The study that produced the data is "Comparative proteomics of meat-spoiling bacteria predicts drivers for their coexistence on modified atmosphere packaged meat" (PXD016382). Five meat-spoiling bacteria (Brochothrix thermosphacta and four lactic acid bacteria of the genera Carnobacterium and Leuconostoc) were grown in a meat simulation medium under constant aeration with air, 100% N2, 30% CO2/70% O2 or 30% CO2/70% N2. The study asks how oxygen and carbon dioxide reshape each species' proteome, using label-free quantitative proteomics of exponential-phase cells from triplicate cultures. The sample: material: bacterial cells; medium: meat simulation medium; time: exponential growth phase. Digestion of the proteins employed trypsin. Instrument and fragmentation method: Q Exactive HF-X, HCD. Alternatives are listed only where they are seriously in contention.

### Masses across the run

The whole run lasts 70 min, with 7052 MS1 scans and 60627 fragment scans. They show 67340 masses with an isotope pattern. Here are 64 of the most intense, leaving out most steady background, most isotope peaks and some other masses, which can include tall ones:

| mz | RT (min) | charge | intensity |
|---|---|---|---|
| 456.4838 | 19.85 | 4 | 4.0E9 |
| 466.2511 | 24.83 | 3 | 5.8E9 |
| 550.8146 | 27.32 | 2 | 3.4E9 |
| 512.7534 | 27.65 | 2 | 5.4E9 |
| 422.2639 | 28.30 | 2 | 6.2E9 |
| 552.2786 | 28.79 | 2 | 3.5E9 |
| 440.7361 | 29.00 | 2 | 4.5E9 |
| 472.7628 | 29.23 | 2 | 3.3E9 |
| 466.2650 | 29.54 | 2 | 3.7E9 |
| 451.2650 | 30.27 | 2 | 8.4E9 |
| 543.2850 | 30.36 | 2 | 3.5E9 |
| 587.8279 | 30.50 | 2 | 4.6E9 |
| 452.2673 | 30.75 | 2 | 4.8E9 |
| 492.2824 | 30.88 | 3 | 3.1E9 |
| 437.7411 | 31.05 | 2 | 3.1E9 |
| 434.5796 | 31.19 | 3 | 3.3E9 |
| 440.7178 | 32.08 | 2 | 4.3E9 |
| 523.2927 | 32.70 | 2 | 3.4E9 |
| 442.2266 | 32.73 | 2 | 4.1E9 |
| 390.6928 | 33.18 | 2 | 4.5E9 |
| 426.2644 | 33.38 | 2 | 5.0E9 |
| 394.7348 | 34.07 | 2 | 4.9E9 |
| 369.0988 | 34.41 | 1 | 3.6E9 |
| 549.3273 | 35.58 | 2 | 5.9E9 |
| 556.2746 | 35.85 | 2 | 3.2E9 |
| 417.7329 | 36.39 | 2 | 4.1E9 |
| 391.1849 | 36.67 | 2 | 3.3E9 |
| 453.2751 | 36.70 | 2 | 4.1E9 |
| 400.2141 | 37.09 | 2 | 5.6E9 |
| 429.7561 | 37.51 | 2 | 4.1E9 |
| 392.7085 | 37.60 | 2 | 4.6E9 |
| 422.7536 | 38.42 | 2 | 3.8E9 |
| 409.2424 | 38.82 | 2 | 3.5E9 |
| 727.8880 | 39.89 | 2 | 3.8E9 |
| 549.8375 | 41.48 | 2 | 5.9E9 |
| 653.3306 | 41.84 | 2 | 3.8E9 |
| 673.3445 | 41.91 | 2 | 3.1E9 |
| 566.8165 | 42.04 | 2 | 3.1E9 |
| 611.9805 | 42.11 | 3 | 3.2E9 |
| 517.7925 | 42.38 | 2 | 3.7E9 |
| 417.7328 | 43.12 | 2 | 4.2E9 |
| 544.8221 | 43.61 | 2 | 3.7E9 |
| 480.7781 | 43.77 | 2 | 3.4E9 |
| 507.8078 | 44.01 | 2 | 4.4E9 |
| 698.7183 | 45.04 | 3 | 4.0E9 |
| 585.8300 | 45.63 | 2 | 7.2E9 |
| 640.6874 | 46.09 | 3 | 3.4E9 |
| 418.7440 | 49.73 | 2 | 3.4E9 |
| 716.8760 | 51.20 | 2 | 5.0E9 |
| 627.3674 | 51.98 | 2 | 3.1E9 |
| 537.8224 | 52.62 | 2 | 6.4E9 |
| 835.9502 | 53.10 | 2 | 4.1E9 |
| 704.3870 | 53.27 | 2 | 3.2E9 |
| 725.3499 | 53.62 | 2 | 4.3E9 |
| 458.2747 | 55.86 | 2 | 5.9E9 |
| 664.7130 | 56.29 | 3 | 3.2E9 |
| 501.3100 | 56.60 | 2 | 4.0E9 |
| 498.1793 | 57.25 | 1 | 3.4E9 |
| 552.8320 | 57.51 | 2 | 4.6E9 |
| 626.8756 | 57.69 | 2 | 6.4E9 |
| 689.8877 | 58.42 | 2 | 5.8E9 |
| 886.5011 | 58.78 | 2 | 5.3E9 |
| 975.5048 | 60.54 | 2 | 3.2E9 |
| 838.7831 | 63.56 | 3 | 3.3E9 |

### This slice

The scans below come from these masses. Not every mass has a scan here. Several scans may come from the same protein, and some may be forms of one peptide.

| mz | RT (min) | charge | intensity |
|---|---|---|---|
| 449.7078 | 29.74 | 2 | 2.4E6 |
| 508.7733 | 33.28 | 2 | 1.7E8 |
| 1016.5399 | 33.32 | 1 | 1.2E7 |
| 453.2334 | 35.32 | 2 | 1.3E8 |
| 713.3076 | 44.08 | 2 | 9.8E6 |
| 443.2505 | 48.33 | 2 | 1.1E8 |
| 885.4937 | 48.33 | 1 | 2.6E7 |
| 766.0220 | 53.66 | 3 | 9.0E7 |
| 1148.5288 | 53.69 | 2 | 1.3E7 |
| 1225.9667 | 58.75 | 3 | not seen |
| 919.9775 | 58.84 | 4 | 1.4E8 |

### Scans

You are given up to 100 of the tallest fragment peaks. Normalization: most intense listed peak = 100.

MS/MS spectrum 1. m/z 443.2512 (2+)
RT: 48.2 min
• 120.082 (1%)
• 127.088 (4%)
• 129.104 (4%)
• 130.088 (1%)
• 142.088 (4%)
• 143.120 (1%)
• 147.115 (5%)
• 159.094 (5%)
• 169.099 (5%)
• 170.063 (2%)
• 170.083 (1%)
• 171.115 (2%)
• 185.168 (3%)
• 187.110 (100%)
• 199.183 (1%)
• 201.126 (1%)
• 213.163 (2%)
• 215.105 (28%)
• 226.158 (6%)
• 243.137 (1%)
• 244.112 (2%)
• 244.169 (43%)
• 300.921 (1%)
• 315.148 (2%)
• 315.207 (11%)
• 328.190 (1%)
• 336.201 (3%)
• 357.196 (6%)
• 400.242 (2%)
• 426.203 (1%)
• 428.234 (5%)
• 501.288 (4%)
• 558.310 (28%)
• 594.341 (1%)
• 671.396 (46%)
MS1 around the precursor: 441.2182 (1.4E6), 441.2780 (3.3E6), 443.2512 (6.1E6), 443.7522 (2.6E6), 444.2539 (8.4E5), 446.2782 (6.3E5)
Matches: {"DVLGWAPK": "99%"}
From: UDP-glucose 4-epimerase (galE, A0AB35G1G7)
Identified fragments:
mz,ion
187.110,a(2)
671.396,y(6)
244.169,y(2)
215.105,b(2)
558.310,y(5)
315.207,y(3)
226.158,y(2)-18
357.196,internal LGW
428.234,internal LGWA
147.115,y(1)
169.099,internal AP
159.094,immonium W
129.104,y(1)-18
501.288,y(4)
336.201,y(6)(2+)
185.168,internal VL-28
171.115,internal LG
244.112,internal GW
213.163,internal VL
315.148,internal GWA
130.088,y(1)-17
143.120,internal LG-28
328.190,b(3)

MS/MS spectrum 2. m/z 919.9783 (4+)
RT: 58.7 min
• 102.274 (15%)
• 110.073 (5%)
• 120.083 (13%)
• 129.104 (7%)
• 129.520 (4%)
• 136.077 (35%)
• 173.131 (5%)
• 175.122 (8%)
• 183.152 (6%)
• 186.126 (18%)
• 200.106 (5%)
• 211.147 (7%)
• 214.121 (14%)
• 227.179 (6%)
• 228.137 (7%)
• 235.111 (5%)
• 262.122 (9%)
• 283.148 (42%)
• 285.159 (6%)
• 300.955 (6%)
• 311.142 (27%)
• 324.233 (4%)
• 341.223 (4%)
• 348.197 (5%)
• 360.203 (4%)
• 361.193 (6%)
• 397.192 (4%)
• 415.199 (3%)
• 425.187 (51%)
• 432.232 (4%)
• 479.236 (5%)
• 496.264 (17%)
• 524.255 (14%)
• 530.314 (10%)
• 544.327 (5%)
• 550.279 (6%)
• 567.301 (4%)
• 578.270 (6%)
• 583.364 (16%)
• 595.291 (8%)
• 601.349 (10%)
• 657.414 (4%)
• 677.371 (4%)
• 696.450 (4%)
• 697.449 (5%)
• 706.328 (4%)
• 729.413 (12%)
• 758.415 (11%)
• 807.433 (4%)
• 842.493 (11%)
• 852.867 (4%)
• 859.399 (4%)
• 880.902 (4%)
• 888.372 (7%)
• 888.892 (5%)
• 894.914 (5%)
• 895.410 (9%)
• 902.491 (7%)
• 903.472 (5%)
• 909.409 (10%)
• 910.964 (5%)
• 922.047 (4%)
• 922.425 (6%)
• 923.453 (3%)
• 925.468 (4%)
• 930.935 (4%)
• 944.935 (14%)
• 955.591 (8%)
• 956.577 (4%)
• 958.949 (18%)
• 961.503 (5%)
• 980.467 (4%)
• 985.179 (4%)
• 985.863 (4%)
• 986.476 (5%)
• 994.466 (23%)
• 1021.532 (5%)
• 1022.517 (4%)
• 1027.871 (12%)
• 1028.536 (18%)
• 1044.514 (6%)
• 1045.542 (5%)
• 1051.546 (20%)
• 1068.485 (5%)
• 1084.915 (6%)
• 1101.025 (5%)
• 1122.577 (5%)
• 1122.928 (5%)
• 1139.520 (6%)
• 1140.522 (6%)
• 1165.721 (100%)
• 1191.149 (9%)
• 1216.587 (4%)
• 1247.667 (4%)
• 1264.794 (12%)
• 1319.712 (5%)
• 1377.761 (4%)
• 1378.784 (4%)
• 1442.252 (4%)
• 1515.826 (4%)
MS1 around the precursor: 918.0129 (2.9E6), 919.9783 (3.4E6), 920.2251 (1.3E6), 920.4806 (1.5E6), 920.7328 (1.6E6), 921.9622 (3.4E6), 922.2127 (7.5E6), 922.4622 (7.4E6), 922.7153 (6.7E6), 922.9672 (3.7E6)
Matches: {"YFNVAGAAEDGSIGEDHTPETHLVPIILQAGLGQR isolated at M+1": "99%"}
From: UDP-glucose 4-epimerase (galE, A0AB35G1G7)
Identified fragments:
mz,ion
1165.721,y(11)
425.187,b(3)
283.148,a(2)
136.077,immonium Y
311.142,b(2)
1051.546,y(31)(3+)
186.126,internal NV-28
496.264,a(4)
583.364,y(11)(2+)
524.255,b(4)
214.121,internal NV
120.083,immonium F
1027.871,y(30)(3+)
729.413,y(7)
1264.794,y(12)
842.493,y(8)
601.349,y(6)
530.314,y(5)
909.409,b(18)-17(2+)
262.122,internal FN
1191.149,y(22)(2+)
955.591,y(9)
595.291,b(5)
175.122,y(1)
211.147,internal PI
228.137,internal VAG
285.159,internal NVA
361.193,internal FNV
578.270,b(5)-17
227.179,internal II
183.152,internal PI-28
200.106,internal QA
110.073,immonium H
1122.577,y(33)(3+)
1319.712,y(25)(2+)
961.503,y(27)(3+)
360.203,y(3)
985.179,y(28)(3+)
397.192,a(3)
567.301,a(5)
677.371,internal PETHLV
432.232,internal FNVA
324.233,internal PII
706.328,b(7)-17

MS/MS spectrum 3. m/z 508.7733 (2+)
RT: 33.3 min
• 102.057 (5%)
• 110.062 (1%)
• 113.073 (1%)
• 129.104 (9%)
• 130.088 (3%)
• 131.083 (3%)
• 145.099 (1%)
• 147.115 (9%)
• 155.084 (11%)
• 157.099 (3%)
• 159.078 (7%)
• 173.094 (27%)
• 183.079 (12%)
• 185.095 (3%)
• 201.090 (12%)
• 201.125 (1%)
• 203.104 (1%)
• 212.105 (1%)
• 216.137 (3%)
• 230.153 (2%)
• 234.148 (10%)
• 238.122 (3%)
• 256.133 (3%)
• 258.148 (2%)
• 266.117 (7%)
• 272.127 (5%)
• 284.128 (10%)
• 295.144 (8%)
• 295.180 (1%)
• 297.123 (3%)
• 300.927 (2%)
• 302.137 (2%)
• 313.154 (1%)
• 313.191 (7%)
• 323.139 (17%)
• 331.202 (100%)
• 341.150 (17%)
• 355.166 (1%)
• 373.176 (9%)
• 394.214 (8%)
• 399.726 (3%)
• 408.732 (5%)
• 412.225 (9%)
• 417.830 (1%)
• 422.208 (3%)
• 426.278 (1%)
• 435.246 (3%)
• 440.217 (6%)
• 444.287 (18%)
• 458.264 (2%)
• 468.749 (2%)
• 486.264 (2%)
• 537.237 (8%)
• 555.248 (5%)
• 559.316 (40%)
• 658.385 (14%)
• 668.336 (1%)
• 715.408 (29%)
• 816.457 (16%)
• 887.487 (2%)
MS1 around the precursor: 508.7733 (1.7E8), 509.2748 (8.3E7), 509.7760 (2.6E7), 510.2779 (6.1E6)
Matches: {"EATGVDIPSK": "99%"}
From: UDP-glucose 4-epimerase (galE, A0AB35G1G7)
Identified fragments:
mz,ion
331.202,y(3)
559.316,y(5)
715.408,y(7)
173.094,a(2)
444.287,y(4)
341.150,b(4)-18
816.457,y(8)
658.385,y(6)
183.079,b(2)-18
201.090,b(2)
284.128,b(3)-18
234.148,y(2)
147.115,y(1)
373.176,internal TGVD
129.104,y(1)-18
159.078,internal TG
313.191,y(3)-18
440.217,b(5)-18
408.732,y(8)(2+)
102.057,a(1)
272.127,internal GVD
555.248,b(6)-18
185.095,internal PS
435.246,y(9)-18(2+)
157.099,internal GV
399.726,y(8)-18(2+)
130.088,y(1)-17
216.137,y(2)-18
131.083,internal TG-28
887.487,y(9)
258.148,internal TGV
302.137,b(3)
426.278,y(4)-18
668.336,b(7)-18

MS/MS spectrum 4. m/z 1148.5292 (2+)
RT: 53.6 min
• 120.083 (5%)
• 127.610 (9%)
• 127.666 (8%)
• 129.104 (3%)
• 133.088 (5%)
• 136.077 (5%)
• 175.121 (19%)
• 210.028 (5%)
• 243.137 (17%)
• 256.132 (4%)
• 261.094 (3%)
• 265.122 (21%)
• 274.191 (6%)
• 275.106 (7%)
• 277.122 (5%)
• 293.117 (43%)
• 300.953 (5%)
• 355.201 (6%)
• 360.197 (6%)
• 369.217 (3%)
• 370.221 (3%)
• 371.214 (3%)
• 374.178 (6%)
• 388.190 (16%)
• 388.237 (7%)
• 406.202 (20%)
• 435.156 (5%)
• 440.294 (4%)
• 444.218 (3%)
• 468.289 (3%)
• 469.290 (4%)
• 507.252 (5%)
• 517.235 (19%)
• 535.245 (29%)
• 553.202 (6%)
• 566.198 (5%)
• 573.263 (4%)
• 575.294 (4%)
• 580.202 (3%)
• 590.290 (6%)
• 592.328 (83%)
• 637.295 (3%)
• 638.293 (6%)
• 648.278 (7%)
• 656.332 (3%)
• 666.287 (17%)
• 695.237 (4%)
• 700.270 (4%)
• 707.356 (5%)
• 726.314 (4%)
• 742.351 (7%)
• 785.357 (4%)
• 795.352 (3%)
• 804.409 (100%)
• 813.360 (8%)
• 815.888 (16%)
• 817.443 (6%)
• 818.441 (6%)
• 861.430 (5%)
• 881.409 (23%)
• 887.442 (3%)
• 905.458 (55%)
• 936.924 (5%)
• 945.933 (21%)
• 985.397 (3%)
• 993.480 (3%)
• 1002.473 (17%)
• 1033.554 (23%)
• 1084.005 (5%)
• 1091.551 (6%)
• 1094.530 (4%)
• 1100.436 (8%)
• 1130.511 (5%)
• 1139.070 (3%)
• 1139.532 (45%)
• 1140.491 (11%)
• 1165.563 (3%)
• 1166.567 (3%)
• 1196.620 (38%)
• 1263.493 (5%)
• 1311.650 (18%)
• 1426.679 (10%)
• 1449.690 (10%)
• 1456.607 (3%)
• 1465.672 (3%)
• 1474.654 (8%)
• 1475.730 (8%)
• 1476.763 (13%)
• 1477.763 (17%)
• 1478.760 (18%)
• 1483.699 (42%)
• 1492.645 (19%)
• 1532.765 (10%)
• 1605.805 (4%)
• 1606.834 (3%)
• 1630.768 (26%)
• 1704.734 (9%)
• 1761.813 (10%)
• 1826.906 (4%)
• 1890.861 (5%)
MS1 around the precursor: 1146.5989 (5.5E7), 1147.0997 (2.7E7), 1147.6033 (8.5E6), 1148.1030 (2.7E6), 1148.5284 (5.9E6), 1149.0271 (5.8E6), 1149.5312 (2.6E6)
Matches: {"EYIEMFGDDYKTPDGFNVR": "99%"}
From: UDP-glucose 4-epimerase (galE, A0AB35G1G7)
Identified fragments:
mz,ion
804.409,y(7)
592.328,y(5)
905.458,y(8)
1139.532,p-18(2+)
293.117,b(2)
1483.699,y(13)
1196.620,y(10)
535.245,b(4)
1630.768,y(14)
1033.554,y(9)
881.409,y(15)(2+)
945.933,y(16)(2+)
265.122,a(2)
406.202,b(3)
175.121,y(1)
517.235,b(4)-18
1492.645,b(12)
1311.650,y(11)
1002.473,y(17)(2+)
243.137,internal IE
666.287,b(5)
388.190,b(3)-18
815.888,y(14)(2+)
1426.679,y(12)
1761.813,y(15)
1704.734,b(14)
1100.436,b(9)
813.360,b(6)
648.278,b(5)-18
275.106,b(2)-18
388.237,y(3)
742.351,y(13)(2+)
374.178,internal IEM
638.293,a(5)
274.191,y(2)
435.156,internal FGDD
120.083,immonium F
707.356,y(6)
1084.005,y(18)(2+)
936.924,y(16)-18(2+)
136.077,immonium Y
507.252,a(4)
1263.493,b(10)
1890.861,y(16)
656.332,y(11)(2+)
795.352,b(13)(2+)
887.442,y(8)-18
261.094,internal EM

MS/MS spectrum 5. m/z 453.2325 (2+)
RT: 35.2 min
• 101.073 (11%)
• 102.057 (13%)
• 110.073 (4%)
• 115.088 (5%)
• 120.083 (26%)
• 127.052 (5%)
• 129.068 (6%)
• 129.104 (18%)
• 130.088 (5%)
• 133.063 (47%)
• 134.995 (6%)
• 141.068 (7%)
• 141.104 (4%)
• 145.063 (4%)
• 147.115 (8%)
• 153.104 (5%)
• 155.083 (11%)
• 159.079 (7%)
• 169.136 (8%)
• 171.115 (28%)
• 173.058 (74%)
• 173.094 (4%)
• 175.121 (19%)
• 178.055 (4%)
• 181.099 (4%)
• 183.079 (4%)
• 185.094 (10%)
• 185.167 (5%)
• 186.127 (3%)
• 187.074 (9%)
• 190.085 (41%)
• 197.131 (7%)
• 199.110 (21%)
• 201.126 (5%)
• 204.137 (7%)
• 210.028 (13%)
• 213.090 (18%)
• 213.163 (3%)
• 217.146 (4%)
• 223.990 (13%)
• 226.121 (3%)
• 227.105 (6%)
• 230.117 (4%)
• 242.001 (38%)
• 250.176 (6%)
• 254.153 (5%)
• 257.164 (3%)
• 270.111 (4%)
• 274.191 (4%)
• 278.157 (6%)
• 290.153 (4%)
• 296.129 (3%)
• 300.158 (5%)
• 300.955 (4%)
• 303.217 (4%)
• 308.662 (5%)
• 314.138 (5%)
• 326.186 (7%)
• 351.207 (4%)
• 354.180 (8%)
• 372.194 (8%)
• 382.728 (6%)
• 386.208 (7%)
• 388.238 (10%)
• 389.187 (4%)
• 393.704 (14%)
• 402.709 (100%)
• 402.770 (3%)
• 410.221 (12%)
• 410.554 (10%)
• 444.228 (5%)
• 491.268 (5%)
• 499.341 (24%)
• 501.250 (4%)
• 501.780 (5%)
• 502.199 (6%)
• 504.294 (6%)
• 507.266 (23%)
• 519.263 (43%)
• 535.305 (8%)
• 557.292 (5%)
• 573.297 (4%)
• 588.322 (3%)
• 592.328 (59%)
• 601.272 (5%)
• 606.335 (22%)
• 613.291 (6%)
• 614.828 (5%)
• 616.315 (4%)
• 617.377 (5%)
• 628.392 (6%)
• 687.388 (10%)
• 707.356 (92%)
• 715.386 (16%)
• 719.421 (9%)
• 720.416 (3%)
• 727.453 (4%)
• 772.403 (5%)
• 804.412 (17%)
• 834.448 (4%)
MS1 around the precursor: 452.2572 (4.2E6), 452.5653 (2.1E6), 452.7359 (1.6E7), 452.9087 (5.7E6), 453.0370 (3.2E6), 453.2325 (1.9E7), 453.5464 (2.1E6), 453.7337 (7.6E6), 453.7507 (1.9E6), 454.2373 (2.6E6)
Compared with scan 4, this peptide measures about 1390.59 Da lighter. Shared peaks include that scan's y(1), y(2), y(3), y(5), y(6) and y(7). Shifted by that mass: that scan's b(14) to 314.138 (b(3) here).
Matches: {"TPDGFNVR": "99%"}
From: UDP-glucose 4-epimerase (galE, A0AB35G1G7)
Identified fragments:
mz,ion
402.709,y(7)(2+)
707.356,y(6)
592.328,y(5)
171.115,a(2)
120.083,immonium F
199.110,b(2)
175.121,y(1)
804.412,y(7)
393.704,y(7)-18(2+)
388.238,y(3)
535.305,y(4)
354.180,y(6)(2+)
314.138,b(3)
444.228,p-18(2+)
274.191,y(2)
270.111,internal PDG
181.099,b(2)-18
296.129,b(3)-18
257.164,y(2)-17
Probable second peptide in the scan: ADIVTQMK [z=2] - y(1) 147.115, b(2) 187.074, y(2) 278.157, b(3) 300.158, y(4) 507.266, y(5) 606.335, y(6) 719.421, y(7) 834.448

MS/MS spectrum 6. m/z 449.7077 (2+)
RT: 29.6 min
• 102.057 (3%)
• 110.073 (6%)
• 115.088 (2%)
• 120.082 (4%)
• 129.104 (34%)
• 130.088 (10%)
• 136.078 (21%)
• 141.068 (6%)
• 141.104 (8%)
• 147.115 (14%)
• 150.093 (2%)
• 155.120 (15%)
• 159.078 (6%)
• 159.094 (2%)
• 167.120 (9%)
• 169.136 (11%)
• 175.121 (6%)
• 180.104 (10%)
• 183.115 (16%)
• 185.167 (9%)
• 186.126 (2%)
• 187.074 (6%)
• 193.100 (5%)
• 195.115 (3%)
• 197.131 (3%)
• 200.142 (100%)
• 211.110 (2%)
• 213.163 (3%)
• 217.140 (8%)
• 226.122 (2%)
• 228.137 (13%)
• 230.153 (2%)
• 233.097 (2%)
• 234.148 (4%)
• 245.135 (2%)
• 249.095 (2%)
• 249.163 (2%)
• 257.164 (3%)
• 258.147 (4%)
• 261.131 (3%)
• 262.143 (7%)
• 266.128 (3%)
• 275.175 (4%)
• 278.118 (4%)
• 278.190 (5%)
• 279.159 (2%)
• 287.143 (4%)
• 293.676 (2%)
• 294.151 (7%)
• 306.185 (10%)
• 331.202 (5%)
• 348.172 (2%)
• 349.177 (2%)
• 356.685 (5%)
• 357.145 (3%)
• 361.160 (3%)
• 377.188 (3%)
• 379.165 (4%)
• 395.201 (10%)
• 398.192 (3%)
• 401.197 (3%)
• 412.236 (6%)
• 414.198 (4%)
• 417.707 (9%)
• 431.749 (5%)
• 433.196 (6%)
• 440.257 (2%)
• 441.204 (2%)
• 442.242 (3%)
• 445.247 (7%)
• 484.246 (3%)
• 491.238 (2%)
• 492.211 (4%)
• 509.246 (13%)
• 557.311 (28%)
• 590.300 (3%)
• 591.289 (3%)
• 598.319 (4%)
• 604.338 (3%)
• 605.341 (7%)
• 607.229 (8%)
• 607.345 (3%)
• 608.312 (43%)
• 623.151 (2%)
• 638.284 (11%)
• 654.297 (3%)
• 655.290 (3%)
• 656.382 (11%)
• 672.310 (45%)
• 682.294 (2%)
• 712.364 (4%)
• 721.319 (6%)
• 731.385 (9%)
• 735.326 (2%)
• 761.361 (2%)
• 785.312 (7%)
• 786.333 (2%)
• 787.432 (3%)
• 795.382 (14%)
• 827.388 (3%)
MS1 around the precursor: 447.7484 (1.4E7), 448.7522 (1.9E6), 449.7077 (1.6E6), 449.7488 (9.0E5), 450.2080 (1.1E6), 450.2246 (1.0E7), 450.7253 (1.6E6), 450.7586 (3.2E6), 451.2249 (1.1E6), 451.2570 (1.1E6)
Matches: {"IM[Oxidation]AW[Dioxidation]SDK": "40%"}
From: UDP-glucose 4-epimerase (galE, A0AB35G1G7), if the peptide is right
Identified fragments:
mz,ion
129.104,y(1)-18
147.115,y(1)
638.284,y(5)
130.088,y(1)-17
417.707,p-64(2+)
785.312,y(6)
262.143,y(2)
261.131,b(2)
197.131,b(2)-64
159.094,immonium W
349.177,y(3)

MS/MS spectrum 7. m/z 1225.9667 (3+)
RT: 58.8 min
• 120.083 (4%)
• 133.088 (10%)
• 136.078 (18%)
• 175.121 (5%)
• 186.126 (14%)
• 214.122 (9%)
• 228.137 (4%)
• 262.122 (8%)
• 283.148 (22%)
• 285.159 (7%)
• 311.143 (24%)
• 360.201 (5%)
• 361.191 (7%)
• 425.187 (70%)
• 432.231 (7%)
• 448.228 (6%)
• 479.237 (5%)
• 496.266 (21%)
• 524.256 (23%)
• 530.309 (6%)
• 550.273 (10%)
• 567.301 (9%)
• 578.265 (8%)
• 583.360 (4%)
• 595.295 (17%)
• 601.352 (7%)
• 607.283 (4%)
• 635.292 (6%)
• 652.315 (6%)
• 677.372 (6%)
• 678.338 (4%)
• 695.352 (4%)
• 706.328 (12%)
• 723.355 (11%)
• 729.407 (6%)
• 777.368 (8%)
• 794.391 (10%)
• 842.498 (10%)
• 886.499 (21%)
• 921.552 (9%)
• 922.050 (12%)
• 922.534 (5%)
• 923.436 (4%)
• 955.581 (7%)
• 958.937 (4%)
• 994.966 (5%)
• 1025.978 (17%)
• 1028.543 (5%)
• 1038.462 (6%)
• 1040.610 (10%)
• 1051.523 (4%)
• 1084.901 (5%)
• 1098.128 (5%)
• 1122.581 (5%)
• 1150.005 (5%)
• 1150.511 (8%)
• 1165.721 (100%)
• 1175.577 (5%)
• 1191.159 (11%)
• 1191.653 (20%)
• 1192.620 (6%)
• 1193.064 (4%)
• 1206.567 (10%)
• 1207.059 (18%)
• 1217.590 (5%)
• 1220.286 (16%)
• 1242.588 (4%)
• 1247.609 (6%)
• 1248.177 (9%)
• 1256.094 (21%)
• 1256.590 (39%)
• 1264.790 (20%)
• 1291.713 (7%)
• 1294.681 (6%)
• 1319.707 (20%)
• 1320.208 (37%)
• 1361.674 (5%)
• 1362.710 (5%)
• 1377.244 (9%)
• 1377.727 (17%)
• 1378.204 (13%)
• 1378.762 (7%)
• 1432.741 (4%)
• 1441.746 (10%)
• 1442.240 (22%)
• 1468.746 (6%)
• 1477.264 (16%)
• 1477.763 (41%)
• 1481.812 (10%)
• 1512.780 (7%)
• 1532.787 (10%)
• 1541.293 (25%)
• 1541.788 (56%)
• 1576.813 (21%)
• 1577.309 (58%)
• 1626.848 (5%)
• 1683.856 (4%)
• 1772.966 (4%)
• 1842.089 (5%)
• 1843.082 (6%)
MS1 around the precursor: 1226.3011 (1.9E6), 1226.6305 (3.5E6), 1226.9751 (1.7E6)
Matches: {"YFNVAGAAEDGSIGEDHTPETHLVPIILQAGLGQR": "99%"}
From: UDP-glucose 4-epimerase (galE, A0AB35G1G7)
Identified fragments:
mz,ion
1165.721,y(11)
425.187,b(3)
1577.309,y(31)(2+) 13C
1541.788,y(30)(2+) 13C
1477.763,y(28)(2+) 13C
1256.590,b(24)(2+) 13C
1320.208,y(25)(2+) 13C
1541.293,y(30)(2+)
311.143,b(2)
524.256,b(4)
1442.240,y(27)(2+) 13C
283.148,a(2)
1256.094,b(24)(2+)
1576.813,y(31)(2+)
1319.707,y(25)(2+)
1191.653,y(22)(2+) 13C
1264.790,y(12)
1207.059,b(23)(2+) 13C
136.078,immonium Y
595.295,b(5)
1477.264,y(28)(2+)
1220.286,p-17(3+)
186.126,internal NV-28
706.328,b(7)-17
922.050,y(17)(2+) 13C
1191.159,y(22)(2+)
723.355,b(7)
1206.567,b(23)(2+)
1040.610,y(19)(2+)
1441.746,y(27)(2+)
842.498,y(8)
794.391,b(8)
1532.787,y(30)-17(2+)
921.552,y(17)(2+)
214.122,internal NV
567.301,a(5)
1377.244,y(26)(2+)
578.265,b(5)-17
1150.511,b(22)(2+) 13C
777.368,b(8)-17
262.122,internal FN
432.231,internal FNVA
601.352,y(6)
955.581,y(9)
1512.780,y(29)(2+)
285.159,internal NVA
361.191,internal FNV
1038.462,b(10)
1843.082,y(17) 13C
729.407,y(7)
652.315,b(6)
635.292,b(6)-17
530.309,y(5)
1468.746,y(28)-17(2+)
677.372,internal PETHLV
175.121,y(1)
360.201,y(3)
1842.089,y(17)
1098.128,y(20)(2+)
1122.581,y(33)(3+)
1150.005,b(22)(2+)
120.083,immonium F
583.360,y(11)(2+)
1432.741,y(27)-18(2+)
228.137,internal VAG
923.436,b(9)

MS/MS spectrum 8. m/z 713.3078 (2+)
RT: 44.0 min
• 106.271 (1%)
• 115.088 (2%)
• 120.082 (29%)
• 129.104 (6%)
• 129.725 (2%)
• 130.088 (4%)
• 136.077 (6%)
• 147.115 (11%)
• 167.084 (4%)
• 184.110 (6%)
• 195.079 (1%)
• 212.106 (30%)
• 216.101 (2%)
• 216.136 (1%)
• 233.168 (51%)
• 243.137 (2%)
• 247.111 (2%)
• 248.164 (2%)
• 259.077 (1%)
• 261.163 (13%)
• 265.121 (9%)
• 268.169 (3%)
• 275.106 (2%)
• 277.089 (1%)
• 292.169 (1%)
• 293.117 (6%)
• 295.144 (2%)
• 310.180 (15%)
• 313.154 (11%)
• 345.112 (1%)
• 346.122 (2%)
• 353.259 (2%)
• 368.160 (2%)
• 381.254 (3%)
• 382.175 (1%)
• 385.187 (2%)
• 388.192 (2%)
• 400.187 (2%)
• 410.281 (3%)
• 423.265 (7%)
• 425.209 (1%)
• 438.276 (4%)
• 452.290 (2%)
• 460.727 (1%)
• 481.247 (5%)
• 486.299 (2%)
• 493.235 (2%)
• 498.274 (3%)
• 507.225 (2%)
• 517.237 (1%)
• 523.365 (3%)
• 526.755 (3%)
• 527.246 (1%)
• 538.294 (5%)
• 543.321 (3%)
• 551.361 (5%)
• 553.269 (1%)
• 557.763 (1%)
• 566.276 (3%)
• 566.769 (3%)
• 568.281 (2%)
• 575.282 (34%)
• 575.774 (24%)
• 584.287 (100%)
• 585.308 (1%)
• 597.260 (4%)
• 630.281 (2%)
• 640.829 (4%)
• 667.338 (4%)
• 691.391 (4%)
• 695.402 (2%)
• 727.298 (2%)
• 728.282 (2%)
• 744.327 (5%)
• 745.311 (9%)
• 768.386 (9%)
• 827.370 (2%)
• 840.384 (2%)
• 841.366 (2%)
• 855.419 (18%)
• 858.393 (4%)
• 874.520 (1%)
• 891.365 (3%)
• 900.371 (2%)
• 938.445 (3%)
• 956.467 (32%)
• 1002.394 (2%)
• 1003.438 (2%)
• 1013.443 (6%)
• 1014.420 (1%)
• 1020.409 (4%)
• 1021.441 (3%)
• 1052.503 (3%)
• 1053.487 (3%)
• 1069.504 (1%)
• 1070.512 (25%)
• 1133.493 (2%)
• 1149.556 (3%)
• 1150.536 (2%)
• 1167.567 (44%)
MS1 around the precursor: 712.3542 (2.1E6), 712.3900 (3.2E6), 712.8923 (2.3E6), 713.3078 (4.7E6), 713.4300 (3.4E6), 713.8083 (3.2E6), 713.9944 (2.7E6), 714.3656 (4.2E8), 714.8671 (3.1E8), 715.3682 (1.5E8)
Against scan 4, the neutral mass is about 870.44 Da lighter. The peaks in common include scan 4's b(2). Shifted by that mass: that scan's y(15) to 891.365 (y(7) here), y(16) to 1020.409 (y(8) here).
Matches: {"EYIEM[Oxidation]FGDDYK": "99%"}
From: UDP-glucose 4-epimerase (galE, A0AB35G1G7)
Identified fragments:
mz,ion
120.082,immonium F
310.180,y(2)
147.115,y(1)
265.121,a(2)
136.077,immonium Y
129.104,y(1)-18
293.117,b(2)
744.327,y(6)
1020.409,y(8)
130.088,y(1)-17
597.260,y(5)
891.365,y(7)
727.298,y(6)-17
1133.493,y(9)
275.106,b(2)-18
388.192,b(3)-18
827.370,y(7)-64
1002.394,y(8)-18
425.209,y(3)
292.169,y(2)-18
517.237,b(4)-18

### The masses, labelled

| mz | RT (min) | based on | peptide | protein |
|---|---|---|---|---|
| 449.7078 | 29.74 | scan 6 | IM[Oxidation]AW[Dioxidation]SDK (only a guess) | galE, if the peptide is right |
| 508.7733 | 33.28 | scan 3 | EATGVDIPSK | galE |
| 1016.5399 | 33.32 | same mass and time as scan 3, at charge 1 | EATGVDIPSK | galE |
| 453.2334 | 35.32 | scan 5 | TPDGFNVR | galE |
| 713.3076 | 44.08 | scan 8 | EYIEM[Oxidation]FGDDYK | galE |
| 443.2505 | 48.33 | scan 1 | DVLGWAPK | galE |
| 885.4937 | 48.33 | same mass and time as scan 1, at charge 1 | DVLGWAPK | galE |
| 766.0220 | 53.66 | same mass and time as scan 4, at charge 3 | EYIEMFGDDYKTPDGFNVR | galE |
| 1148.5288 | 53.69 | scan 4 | EYIEMFGDDYKTPDGFNVR | galE |
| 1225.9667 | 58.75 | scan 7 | YFNVAGAAEDGSIGEDHTPETHLVPIILQAGLGQR | galE |
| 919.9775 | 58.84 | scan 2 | YFNVAGAAEDGSIGEDHTPETHLVPIILQAGLGQR isolated at M+1 | galE |

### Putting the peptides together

- Scans 1, 2, 3, 4, 5, 7 and 8: 6 peptides of UDP-glucose 4-epimerase (galE, A0AB35G1G7). These scans cover residues 168-221, 268-277 and 298-305 of its 330 residues. Scan 6 may belong here too.